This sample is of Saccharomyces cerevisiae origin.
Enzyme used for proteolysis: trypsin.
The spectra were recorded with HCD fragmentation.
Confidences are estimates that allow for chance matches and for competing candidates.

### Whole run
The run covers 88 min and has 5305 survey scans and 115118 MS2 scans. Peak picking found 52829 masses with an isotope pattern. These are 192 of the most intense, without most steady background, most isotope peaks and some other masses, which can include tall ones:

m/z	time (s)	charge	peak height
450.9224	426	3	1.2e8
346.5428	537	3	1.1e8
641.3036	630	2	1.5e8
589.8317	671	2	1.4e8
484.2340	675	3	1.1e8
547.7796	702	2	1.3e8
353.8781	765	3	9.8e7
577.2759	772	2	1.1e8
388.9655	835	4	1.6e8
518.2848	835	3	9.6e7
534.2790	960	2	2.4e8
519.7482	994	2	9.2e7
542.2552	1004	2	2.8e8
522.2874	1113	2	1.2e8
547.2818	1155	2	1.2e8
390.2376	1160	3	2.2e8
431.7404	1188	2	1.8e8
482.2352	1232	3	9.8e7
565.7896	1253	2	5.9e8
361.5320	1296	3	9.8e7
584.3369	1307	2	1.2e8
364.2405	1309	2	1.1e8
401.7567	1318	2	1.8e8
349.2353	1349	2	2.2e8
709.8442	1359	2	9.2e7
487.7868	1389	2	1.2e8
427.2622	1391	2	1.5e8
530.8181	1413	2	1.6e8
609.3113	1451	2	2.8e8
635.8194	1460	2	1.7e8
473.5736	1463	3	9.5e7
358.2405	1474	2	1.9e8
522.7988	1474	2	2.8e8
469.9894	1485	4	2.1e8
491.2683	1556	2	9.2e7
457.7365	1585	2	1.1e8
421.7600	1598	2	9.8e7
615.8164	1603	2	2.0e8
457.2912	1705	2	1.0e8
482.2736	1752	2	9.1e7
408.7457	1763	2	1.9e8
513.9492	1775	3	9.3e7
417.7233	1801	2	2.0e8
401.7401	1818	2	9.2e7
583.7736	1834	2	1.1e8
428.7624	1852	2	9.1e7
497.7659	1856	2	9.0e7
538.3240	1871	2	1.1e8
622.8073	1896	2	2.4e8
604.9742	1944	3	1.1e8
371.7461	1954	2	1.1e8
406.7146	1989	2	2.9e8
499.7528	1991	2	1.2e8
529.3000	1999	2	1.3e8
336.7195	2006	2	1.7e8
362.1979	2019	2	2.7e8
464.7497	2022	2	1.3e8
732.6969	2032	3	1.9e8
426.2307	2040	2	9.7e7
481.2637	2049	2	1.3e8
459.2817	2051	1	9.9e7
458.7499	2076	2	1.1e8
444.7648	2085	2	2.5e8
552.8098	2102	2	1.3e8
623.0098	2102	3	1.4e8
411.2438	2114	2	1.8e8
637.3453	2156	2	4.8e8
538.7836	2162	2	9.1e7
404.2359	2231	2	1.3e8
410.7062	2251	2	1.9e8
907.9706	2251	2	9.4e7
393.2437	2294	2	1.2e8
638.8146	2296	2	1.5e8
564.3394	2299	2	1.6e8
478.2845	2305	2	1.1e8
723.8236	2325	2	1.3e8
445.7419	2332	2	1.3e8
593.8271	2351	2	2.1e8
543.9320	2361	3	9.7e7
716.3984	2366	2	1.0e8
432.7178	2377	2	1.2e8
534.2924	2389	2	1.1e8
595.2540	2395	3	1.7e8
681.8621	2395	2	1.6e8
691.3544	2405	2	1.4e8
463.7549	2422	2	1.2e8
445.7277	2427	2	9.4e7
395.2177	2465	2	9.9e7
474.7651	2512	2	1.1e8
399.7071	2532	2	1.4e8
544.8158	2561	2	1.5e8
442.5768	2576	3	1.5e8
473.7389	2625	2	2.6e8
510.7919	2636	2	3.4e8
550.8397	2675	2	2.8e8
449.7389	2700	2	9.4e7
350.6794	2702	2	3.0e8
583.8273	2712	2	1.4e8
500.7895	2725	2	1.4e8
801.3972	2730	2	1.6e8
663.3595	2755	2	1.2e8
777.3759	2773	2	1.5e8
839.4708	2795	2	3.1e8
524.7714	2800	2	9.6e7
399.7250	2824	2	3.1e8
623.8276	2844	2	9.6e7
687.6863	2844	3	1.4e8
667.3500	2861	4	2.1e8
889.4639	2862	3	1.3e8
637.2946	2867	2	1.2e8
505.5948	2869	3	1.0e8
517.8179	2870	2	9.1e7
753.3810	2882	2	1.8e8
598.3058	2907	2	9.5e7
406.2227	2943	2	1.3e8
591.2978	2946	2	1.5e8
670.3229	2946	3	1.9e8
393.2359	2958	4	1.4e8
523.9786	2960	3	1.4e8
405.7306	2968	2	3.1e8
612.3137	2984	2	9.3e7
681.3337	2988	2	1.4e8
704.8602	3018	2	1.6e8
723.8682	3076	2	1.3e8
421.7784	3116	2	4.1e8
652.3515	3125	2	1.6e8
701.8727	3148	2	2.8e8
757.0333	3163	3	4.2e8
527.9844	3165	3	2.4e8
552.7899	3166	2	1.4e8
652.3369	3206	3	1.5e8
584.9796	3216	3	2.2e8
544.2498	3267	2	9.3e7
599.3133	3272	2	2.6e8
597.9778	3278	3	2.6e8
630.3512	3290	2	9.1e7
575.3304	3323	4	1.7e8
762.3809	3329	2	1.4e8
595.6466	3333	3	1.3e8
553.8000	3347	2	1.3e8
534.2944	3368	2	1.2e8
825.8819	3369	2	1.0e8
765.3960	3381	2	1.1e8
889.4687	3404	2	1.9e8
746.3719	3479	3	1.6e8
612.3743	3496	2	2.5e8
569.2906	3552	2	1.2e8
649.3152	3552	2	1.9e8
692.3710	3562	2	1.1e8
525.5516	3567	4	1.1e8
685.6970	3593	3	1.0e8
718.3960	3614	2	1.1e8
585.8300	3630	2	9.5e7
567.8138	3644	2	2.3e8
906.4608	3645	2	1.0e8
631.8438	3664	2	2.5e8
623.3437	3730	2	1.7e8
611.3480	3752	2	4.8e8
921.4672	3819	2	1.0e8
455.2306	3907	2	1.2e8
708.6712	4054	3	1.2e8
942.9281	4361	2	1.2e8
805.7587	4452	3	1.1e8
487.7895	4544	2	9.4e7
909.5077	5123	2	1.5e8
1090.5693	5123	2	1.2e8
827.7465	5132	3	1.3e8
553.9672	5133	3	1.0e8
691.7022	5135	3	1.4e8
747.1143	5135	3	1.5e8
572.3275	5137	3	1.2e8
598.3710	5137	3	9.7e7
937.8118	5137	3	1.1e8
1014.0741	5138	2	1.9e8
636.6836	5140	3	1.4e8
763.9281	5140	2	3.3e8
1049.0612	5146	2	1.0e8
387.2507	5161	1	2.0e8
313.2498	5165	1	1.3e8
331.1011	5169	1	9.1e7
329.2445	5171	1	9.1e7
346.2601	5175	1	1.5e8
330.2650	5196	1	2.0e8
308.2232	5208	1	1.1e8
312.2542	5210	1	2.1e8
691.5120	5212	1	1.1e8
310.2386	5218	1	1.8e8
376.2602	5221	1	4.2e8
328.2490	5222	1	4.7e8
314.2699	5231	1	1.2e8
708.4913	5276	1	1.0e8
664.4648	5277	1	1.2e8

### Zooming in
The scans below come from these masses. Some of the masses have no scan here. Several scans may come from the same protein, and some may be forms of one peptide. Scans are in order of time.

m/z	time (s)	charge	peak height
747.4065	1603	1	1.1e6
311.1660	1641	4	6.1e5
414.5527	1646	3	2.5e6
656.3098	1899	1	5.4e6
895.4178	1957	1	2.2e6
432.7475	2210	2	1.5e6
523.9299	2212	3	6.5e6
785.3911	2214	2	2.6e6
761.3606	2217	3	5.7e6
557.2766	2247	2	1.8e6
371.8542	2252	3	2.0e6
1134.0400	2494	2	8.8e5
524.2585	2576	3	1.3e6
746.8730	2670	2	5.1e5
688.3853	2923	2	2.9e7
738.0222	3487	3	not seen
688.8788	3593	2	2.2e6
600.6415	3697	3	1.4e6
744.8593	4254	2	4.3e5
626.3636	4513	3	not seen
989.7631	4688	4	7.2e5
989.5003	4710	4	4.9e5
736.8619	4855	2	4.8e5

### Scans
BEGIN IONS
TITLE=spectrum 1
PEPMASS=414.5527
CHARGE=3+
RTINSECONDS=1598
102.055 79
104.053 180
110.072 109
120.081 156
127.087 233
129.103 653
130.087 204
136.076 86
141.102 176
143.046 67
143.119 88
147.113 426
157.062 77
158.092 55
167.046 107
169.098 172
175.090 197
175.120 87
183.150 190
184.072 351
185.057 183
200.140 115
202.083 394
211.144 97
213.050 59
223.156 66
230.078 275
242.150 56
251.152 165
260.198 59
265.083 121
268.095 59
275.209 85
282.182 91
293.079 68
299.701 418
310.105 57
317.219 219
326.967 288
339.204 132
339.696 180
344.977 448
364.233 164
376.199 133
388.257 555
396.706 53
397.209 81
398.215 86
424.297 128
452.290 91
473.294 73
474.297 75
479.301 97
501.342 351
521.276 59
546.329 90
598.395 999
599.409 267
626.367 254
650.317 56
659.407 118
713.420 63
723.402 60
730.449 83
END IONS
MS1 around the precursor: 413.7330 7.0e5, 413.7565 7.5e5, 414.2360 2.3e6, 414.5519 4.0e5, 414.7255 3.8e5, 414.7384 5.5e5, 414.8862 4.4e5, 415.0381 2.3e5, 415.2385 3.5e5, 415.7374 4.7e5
Rank 1: IHLPMEDMKK, 90%
Source protein: Small ribosomal subunit protein uS8m (MRPS8, Q03799)
Matched peaks: y1 at 147.11; y2 at 275.21; y4 at 521.28; y5 at 650.32; b2 at 251.15; b3 at 364.23; y1-H2O at 129.10; y1-NH3 at 130.09; a2 at 223.16; E immonium at 102.06; M immonium at 104.05; H immonium at 110.07
Likely interfering peptide: NDPIAGLK [z=2] - b2 at 230.08; y2 at 260.20; y3 at 317.22; y4 at 388.26; y5 at 501.34; y6 at 598.40; y7 at 713.42

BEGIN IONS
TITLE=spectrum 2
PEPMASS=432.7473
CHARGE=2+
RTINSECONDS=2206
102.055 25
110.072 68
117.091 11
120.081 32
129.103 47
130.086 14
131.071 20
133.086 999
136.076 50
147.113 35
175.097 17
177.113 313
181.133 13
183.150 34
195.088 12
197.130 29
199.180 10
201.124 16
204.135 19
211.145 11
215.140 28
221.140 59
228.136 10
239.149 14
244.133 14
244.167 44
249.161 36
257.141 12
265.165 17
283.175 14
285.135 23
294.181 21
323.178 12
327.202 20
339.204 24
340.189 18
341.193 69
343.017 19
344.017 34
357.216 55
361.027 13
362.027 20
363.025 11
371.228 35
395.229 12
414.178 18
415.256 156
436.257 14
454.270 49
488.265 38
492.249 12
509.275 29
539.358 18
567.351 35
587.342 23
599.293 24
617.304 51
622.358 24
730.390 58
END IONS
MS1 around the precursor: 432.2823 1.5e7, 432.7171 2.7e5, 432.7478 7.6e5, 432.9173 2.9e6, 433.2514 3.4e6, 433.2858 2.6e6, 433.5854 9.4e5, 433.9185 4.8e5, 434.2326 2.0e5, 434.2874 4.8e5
Rank 1: ELLNTFK, 90%
Source protein: RNA exonuclease NGL1 (NGL1, Q08213)
Matched peaks: y1 at 147.11; y2 at 294.18; y3 at 395.23; y4 at 509.28; y5 at 622.36; y1-H2O at 129.10; y1-NH3 at 130.09; y4-NH3 at 492.25; a1 at 102.06; a2 at 215.14; F immonium at 120.08
Likely interfering peptide: KDLPILEFHGK [z=3] - y2 at 204.14; y3 at 341.19; b3 at 357.22; y4 at 488.27; b5 at 567.35; y5 at 617.30; y6 at 730.39

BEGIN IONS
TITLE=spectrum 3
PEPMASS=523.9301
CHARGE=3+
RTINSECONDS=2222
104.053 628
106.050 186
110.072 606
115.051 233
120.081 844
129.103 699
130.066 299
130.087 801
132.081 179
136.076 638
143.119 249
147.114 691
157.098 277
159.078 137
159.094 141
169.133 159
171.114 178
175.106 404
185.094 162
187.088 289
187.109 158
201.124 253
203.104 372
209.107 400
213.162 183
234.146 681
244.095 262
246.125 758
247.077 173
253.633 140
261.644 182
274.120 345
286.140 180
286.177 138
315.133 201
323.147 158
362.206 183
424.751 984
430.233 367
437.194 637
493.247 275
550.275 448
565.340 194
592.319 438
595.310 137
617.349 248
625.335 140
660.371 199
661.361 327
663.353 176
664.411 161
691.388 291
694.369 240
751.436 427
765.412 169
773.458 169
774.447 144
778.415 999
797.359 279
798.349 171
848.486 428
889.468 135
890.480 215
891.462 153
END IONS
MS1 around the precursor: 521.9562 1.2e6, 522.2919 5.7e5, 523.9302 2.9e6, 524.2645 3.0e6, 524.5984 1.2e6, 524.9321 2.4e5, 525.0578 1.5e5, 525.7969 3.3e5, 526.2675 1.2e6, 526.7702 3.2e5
Rank 1: AHNNIMDINEAISK, 99%
Source protein: Small ribosomal subunit protein uS8m (MRPS8, Q03799)
Matched peaks: y1 at 147.11; y2 at 234.15; y6 at 661.36; y7 at 774.45; y8 at 889.47; b2 at 209.11; b3 at 323.15; b4 at 437.19; b5 at 550.28; y1-H2O at 129.10; y1-NH3 at 130.09; y4-NH3++ at 201.12; internal-NEA at 315.13; M immonium at 104.05; H immonium at 110.07

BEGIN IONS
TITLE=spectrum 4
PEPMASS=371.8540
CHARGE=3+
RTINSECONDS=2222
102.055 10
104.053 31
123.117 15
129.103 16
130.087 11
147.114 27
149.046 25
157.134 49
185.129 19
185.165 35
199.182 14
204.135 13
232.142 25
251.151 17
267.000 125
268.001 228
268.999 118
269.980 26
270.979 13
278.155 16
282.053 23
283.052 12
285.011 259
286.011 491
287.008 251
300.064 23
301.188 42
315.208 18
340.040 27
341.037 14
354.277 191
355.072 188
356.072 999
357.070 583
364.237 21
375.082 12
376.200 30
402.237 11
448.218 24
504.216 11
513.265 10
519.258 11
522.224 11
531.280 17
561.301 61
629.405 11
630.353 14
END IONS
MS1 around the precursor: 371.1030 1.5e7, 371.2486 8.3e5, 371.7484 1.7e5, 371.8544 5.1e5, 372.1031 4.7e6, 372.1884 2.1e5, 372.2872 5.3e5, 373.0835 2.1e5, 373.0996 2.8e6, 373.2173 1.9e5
Relative to scan 1, this peptide measures about 128.10 Da lighter. The peaks in common include that scan's b2, b3 and y1. Moved by the same mass: that scan's y5 to 522.22 (y4 here).
Rank 1: IHLPMEDMK, 90%
Source protein: Small ribosomal subunit protein uS8m (MRPS8, Q03799)
Matched peaks: y1 at 147.11; y2 at 278.16; y4 at 522.22; b2 at 251.15; b3 at 364.24; y1-H2O at 129.10; y1-NH3 at 130.09; y4-H2O at 504.22; E immonium at 102.06; M immonium at 104.05

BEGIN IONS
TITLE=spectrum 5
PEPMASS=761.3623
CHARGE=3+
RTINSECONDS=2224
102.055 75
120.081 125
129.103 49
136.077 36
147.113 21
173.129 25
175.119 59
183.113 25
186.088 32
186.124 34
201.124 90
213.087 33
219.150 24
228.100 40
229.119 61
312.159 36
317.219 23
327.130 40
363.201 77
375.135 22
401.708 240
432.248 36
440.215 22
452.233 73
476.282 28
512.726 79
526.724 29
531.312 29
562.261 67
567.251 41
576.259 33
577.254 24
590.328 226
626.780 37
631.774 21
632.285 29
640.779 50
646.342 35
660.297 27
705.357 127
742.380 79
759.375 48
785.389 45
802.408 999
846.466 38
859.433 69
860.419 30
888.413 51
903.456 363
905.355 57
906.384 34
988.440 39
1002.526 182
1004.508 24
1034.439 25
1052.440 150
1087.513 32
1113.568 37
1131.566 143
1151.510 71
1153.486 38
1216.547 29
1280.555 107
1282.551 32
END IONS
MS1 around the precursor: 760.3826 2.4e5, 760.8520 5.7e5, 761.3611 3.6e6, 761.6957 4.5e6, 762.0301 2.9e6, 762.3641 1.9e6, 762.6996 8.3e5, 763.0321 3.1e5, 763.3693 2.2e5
Rank 1: GSTM(+15.99)GPDKDFVEVTPDNISTR, 99%
Source protein: Small ribosomal subunit protein uS8m (MRPS8, Q03799)
Matched peaks: y1 at 175.12; y3 at 363.20; y4 at 476.28; y5 at 590.33; y6 at 705.36; y7 at 802.41; y7++ at 401.71; y8 at 903.46; y8++ at 452.23; y9 at 1002.53; y10 at 1131.57; b10 at 1052.44; b10++ at 526.72; b11 at 1151.51; b11++ at 576.26; b12 at 1280.56; b12++ at 640.78; y7-NH3 at 785.39; y10-H2O at 1113.57; y15-H2O++ at 859.43; b3-H2O at 228.10; b4-H2O at 375.14; b10-CH4SO at 988.44; b10-H2O at 1034.44; b11-CH4SO at 1087.51; b11-H2O++ at 567.25; b12-CH4SO at 1216.55; b12-H2O++ at 631.77; internal-VT-CO at 173.13; internal-VT-H2O at 183.11; internal-VT at 201.12; internal-PD at 213.09; internal-VE at 229.12; internal-PDN at 327.13; internal-PDNI at 440.22; E immonium at 102.06; F immonium at 120.08

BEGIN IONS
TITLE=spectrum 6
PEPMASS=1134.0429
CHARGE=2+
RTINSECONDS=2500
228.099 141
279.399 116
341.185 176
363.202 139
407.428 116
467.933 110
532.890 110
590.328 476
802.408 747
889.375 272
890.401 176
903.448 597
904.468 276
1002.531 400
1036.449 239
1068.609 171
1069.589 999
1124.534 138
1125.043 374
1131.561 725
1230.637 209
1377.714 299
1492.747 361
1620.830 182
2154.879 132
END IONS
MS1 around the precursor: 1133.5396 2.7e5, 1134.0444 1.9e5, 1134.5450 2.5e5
Rank 1: GSTMGPDKDFVEVTPDNISTR selected as M+1, 99%
Source protein: Small ribosomal subunit protein uS8m (MRPS8, Q03799)
Matched peaks: y3 at 363.20; y5 at 590.33; y7 at 802.41; y8 at 903.45; y9 at 1002.53; y10 at 1131.56; y11 at 1230.64; y12 at 1377.71; y13 at 1492.75; y14 at 1620.83; b9 at 889.38; b10 at 1036.45; b3-H2O at 228.10; precursor-H2O++ at 1124.53; precursor-NH3++ at 1125.04; internal-PDK at 341.19

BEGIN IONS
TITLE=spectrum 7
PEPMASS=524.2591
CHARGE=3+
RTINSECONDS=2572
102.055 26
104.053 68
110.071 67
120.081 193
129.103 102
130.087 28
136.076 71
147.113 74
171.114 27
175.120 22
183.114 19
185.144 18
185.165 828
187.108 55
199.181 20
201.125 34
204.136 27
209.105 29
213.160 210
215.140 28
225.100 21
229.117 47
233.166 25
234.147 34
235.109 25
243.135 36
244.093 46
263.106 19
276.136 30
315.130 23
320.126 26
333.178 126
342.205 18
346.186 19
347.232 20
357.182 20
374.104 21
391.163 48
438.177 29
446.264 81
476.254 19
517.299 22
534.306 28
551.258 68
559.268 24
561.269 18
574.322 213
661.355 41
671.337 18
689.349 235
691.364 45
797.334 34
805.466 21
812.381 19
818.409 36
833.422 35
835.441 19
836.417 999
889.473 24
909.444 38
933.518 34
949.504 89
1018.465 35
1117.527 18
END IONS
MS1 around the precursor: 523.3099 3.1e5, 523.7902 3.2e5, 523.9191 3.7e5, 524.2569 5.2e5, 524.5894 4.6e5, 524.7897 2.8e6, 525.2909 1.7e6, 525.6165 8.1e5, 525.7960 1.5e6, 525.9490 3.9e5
Relative to scan 3, this peptide measures about 0.99 Da heavier. Recurring here: that scan's b2, y1, y2, y6 and y8. Moved by the same mass: that scan's b4 to 438.18, b5 to 551.26.
Rank 1: AHN(+0.98)NIMDINEAISK, 50%; AHNN(+0.98)IMDINEAISK, 40%
The doubt is over which residue is modified.
Source protein: Small ribosomal subunit protein uS8m (MRPS8, Q03799)
Matched peaks (first sequence): y1 at 147.11; y2 at 234.15; y3 at 347.23; y6 at 661.36; y8 at 889.47; b2 at 209.11; b4 at 438.18; b5 at 551.26; b5++ at 276.14; b7 at 797.33; y1-H2O at 129.10; y1-NH3 at 130.09; y4-NH3++ at 201.13; E immonium at 102.06; M immonium at 104.05; H immonium at 110.07

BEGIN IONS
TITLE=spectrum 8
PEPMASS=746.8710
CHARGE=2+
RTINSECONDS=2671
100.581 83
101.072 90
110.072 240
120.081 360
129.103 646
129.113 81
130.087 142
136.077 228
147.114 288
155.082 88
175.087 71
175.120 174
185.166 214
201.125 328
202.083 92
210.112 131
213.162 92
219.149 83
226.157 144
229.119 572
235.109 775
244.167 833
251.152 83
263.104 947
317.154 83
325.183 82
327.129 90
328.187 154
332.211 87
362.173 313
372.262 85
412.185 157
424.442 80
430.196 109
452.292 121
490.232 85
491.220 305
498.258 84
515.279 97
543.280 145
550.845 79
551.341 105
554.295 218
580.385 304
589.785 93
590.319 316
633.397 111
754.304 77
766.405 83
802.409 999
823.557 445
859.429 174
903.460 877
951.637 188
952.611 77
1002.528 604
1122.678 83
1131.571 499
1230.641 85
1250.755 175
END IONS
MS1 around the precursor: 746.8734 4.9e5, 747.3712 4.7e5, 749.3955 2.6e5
Against scan 5, the neutral mass is about 789.34 Da lighter. Recurring here: that scan's y1, y7, y8, y9 and y10. Shifted by that mass: scan 5's b10 to 263.10 (b2 here), b11 to 362.17 (b3 here), b12 to 491.22 (b4 here).
Rank 1: DFVEVTPDNISTR, 99%
Source protein: Small ribosomal subunit protein uS8m (MRPS8, Q03799)
Matched peaks: y1 at 175.12; y7 at 802.41; y8 at 903.46; y9 at 1002.53; y10 at 1131.57; y11 at 1230.64; b2 at 263.10; b3 at 362.17; b4 at 491.22; a2 at 235.11; internal-VT at 201.13; internal-VE at 229.12; internal-VEV at 328.19; internal-DNIS at 430.20; F immonium at 120.08; R immonium at 129.11

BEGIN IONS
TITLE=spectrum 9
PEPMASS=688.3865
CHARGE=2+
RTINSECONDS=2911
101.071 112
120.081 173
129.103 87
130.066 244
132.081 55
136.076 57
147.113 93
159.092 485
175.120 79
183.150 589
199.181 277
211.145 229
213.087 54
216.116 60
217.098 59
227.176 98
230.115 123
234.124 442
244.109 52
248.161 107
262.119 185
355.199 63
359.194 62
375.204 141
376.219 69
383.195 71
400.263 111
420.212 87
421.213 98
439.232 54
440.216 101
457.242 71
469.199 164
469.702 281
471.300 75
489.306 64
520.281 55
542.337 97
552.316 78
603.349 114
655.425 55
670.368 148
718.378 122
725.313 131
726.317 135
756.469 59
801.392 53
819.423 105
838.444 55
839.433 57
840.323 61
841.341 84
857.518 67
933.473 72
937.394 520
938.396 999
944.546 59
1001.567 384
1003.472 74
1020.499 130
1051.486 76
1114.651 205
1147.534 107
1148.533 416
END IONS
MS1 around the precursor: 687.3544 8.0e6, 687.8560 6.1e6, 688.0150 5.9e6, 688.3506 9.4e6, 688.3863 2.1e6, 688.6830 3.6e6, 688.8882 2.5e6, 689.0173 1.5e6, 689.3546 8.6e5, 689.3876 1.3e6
Rank 1: NFLGSTTLAAGPVK, 99%
Source protein: D-arabinono-1,4-lactone oxidase (ALO1, P54783)
Matched peaks: y1 at 147.11; y4 at 400.26; y5 at 471.30; y6 at 542.34; y7 at 655.43; y8 at 756.47; y9 at 857.52; y10 at 944.55; y11 at 1001.57; y12 at 1114.65; b2 at 262.12; b3 at 375.20; y1-H2O at 129.10; b2-H2O at 244.11; a2 at 234.12; internal-LGST at 359.19; F immonium at 120.08

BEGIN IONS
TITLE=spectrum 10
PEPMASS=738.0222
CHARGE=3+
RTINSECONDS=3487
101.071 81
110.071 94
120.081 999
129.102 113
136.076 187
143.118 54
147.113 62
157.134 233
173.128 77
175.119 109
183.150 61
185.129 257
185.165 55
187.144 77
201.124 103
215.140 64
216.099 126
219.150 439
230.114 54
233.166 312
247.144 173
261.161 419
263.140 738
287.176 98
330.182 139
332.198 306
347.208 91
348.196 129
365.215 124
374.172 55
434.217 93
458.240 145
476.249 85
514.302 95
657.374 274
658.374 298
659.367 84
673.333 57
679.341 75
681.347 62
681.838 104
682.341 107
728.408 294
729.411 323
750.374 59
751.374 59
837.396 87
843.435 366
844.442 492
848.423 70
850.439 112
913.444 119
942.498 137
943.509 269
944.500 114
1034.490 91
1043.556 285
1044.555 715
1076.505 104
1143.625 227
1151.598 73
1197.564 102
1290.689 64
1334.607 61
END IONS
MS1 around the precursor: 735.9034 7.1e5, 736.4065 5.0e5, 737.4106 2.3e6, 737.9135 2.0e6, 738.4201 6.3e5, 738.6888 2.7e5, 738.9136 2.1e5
Rank 1: FVEYPELHYADVTVDAGMR, 90%
Source protein: D-arabinono-1,4-lactone oxidase (ALO1, P54783)
Matched peaks: y1 at 175.12; y4 at 434.22; y8 at 848.42; y10 at 1034.49; y11 at 1197.56; y12 at 1334.61; y15++ at 837.40; b2 at 247.14; a2 at 219.15; a3 at 348.20; H immonium at 110.07; F immonium at 120.08; Y immonium at 136.08

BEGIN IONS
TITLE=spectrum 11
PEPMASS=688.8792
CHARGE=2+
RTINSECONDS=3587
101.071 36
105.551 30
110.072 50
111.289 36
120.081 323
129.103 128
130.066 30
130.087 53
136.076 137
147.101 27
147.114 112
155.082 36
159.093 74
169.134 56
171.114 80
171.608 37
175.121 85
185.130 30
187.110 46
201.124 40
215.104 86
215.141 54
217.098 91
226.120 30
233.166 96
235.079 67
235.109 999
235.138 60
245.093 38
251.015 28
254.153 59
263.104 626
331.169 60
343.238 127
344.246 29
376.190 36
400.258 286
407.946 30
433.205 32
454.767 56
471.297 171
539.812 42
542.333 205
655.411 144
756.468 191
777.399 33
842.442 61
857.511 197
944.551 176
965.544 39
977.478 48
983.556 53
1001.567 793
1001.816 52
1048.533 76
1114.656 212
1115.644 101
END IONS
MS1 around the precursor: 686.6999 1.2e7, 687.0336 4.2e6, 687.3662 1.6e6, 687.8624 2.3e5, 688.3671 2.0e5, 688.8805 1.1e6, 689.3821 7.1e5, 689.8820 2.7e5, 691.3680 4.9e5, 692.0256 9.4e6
Relative to scan 9, this peptide measures about 0.99 Da heavier. The peaks in common include scan 9's y5, y6, y7, y8, y9, y10, y11 and y12. Shifted by that mass: scan 9's b2 to 263.10, b3 to 376.19.
Rank 1: N(+0.98)FLGSTTLAAGPVK, 98%
Source protein: D-arabinono-1,4-lactone oxidase (ALO1, P54783)
Matched peaks: y1 at 147.11; y3 at 343.24; y4 at 400.26; y5 at 471.30; y6 at 542.33; y7 at 655.41; y8 at 756.47; y9 at 857.51; y10 at 944.55; y11 at 1001.57; y12 at 1114.66; b2 at 263.10; b3 at 376.19; y1-H2O at 129.10; y1-NH3 at 130.09; y11-H2O at 983.56; b2-H2O at 245.09; a2 at 235.11; internal-GP at 155.08; internal-LG at 171.11; internal-LA at 185.13; internal-TL at 215.14; internal-AGP at 226.12; internal-GPV at 254.15; F immonium at 120.08

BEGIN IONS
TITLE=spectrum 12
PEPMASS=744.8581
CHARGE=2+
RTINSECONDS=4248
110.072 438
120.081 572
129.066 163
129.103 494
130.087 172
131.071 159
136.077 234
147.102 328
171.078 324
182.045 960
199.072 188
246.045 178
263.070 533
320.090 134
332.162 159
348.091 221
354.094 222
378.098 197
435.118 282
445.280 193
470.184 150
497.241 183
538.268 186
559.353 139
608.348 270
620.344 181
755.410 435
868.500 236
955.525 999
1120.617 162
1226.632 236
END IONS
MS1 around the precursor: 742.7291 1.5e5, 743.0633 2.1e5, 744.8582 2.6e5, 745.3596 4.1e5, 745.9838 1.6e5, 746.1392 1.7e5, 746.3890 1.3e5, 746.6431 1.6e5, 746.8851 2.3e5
Rank 1: DM(+15.99)DGVSIFYNLAK, 99%
Source protein: RNA exonuclease NGL1 (NGL1, Q08213)
Matched peaks: y4 at 445.28; y5 at 608.35; y6 at 755.41; y7 at 868.50; y8 at 955.53; y11 at 1226.63; b2 at 263.07; b3 at 378.10; b4 at 435.12; y1-H2O at 129.10; y1-NH3 at 130.09; b2-CH4SO at 199.07; internal-M(+15.99)DG at 320.09; internal-IFYN at 538.27; F immonium at 120.08; Y immonium at 136.08

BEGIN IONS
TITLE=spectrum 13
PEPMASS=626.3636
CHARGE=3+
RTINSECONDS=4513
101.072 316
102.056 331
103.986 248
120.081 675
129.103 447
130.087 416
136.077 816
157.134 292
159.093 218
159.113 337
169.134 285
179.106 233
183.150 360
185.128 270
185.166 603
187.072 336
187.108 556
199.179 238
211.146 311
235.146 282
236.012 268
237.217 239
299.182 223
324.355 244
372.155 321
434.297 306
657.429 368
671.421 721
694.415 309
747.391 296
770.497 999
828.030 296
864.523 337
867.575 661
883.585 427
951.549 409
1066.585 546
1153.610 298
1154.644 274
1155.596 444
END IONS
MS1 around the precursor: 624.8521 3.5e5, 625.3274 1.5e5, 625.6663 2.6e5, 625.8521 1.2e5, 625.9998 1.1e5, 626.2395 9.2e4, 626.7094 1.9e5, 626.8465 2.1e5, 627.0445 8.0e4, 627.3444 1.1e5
Rank 1: unknown

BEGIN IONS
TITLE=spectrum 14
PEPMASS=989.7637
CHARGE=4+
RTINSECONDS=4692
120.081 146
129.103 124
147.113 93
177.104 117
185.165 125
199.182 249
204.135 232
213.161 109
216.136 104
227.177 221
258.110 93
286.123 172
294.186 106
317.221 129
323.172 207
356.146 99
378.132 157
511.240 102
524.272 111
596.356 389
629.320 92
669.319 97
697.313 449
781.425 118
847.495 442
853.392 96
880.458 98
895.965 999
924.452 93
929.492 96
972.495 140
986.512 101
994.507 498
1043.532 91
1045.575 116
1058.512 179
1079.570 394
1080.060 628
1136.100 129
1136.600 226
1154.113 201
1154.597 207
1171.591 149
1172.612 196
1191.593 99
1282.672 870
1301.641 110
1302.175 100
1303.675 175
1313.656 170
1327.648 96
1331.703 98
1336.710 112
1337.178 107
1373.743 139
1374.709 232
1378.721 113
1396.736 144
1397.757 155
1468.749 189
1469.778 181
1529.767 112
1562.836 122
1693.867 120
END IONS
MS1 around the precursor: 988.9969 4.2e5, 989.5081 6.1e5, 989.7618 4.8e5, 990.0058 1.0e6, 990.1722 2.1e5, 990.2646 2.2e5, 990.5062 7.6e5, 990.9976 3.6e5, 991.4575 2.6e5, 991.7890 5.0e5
Rank 1: ILTGNEVSDELLASNQLGLPNENHPSDHIPLLTEFK selected as M+1, 85%
Source protein: RNA exonuclease NGL1 (NGL1, Q08213)
Matched peaks: y1 at 147.11; y2 at 294.19; y4 at 524.27; y7 at 847.50; y12 at 1396.74; y17++ at 994.51; y19++ at 1079.57; y20++ at 1136.10; b2 at 227.18; b10 at 1058.51; b11 at 1171.59; y1-H2O at 129.10; y11-NH3 at 1282.67; y12-H2O at 1378.72; y15-NH3++ at 880.46; y21-NH3++ at 1191.59; y24-NH3++ at 1327.65; a2 at 199.18; F immonium at 120.08; y20++ isotope at 1136.60

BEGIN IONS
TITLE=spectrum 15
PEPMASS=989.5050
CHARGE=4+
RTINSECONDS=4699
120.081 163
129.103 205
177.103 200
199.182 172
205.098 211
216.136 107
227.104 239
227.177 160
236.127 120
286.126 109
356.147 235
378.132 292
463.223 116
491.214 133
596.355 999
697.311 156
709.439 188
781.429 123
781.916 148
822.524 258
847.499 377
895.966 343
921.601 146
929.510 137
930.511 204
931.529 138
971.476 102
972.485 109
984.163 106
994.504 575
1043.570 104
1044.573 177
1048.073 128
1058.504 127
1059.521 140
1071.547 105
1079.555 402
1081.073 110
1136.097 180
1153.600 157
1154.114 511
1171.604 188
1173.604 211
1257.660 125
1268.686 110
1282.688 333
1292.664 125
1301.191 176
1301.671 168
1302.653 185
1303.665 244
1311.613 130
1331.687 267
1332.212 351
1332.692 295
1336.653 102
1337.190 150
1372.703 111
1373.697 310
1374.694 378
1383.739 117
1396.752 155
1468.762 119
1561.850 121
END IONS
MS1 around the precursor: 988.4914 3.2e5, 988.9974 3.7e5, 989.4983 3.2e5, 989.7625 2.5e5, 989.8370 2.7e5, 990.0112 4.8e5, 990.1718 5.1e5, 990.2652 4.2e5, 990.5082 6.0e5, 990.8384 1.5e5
Rank 1: ILTGNEVSDELLASNQLGLPNENHPSDHIPLLTEFK, 60%
Source protein: RNA exonuclease NGL1 (NGL1, Q08213), if the peptide is right
Matched peaks: y7 at 847.50; y12 at 1396.75; y17++ at 994.50; y19++ at 1079.56; y20++ at 1136.10; b2 at 227.18; b10 at 1058.50; y1-H2O at 129.10; y11-NH3 at 1282.69; a2 at 199.18; F immonium at 120.08

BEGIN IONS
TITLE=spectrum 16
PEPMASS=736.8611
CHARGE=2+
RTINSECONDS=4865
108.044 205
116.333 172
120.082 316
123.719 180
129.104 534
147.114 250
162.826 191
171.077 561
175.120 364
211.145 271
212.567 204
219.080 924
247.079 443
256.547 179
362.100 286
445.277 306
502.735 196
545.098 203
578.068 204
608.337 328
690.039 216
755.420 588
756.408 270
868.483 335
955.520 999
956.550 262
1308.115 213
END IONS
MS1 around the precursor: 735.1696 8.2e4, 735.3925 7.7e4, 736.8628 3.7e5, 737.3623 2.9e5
Compared with scan 12, the neutral mass is about 15.99 Da lighter. The peaks in common include that scan's y4, y5, y6, y7 and y8. Moved by the same mass: that scan's b2 to 247.08, b3 to 362.10.
Rank 1: DMDGVSIFYNLAK, 99%
Source protein: RNA exonuclease NGL1 (NGL1, Q08213)
Matched peaks: y1 at 147.11; y4 at 445.28; y5 at 608.34; y6 at 755.42; y7 at 868.48; y8 at 955.52; b2 at 247.08; b3 at 362.10; y1-H2O at 129.10; a2 at 219.08; F immonium at 120.08

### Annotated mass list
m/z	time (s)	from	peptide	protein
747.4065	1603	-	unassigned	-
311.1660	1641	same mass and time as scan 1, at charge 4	IHLPMEDMKK	MRPS8
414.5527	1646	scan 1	IHLPMEDMKK	MRPS8
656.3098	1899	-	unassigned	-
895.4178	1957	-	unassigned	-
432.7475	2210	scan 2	ELLNTFK	NGL1
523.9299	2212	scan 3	AHNNIMDINEAISK	MRPS8
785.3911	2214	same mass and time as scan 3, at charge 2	AHNNIMDINEAISK	MRPS8
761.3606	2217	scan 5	GSTM(+15.99)GPDKDFVEVTPDNISTR	MRPS8
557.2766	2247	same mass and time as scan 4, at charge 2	IHLPMEDMK	MRPS8
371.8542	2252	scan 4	IHLPMEDMK	MRPS8
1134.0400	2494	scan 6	GSTMGPDKDFVEVTPDNISTR selected as M+1	MRPS8
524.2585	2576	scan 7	AHN(+0.98)NIMDINEAISK (site uncertain)	MRPS8
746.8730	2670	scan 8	DFVEVTPDNISTR	MRPS8
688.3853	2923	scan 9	NFLGSTTLAAGPVK	ALO1
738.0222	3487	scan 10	FVEYPELHYADVTVDAGMR	ALO1
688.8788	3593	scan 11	N(+0.98)FLGSTTLAAGPVK	ALO1
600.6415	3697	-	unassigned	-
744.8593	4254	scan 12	DM(+15.99)DGVSIFYNLAK	NGL1
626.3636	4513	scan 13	unassigned	-
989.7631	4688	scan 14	ILTGNEVSDELLASNQLGLPNENHPSDHIPLLTEFK selected as M+1	NGL1
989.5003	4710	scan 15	ILTGNEVSDELLASNQLGLPNENHPSDHIPLLTEFK (uncertain)	NGL1, if the peptide is right
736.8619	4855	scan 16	DMDGVSIFYNLAK	NGL1

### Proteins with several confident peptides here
- Scans 1, 3, 4, 5, 6, 7 and 8: 5 peptides of Small ribosomal subunit protein uS8m (MRPS8, Q03799). These scans cover residues 51-71, 99-108 and 131-144 of its 155 residues.
- Scans 2, 12, 14 and 16: 3 peptides of RNA exonuclease NGL1 (NGL1, Q08213). These scans cover residues 65-71, 118-130 and 326-361 of its 363 residues. Scan 15 may belong here too.
- Scans 9, 10 and 11: 2 peptides of D-arabinono-1,4-lactone oxidase (ALO1, P54783). These scans cover residues 80-98 and 452-465 of its 526 residues.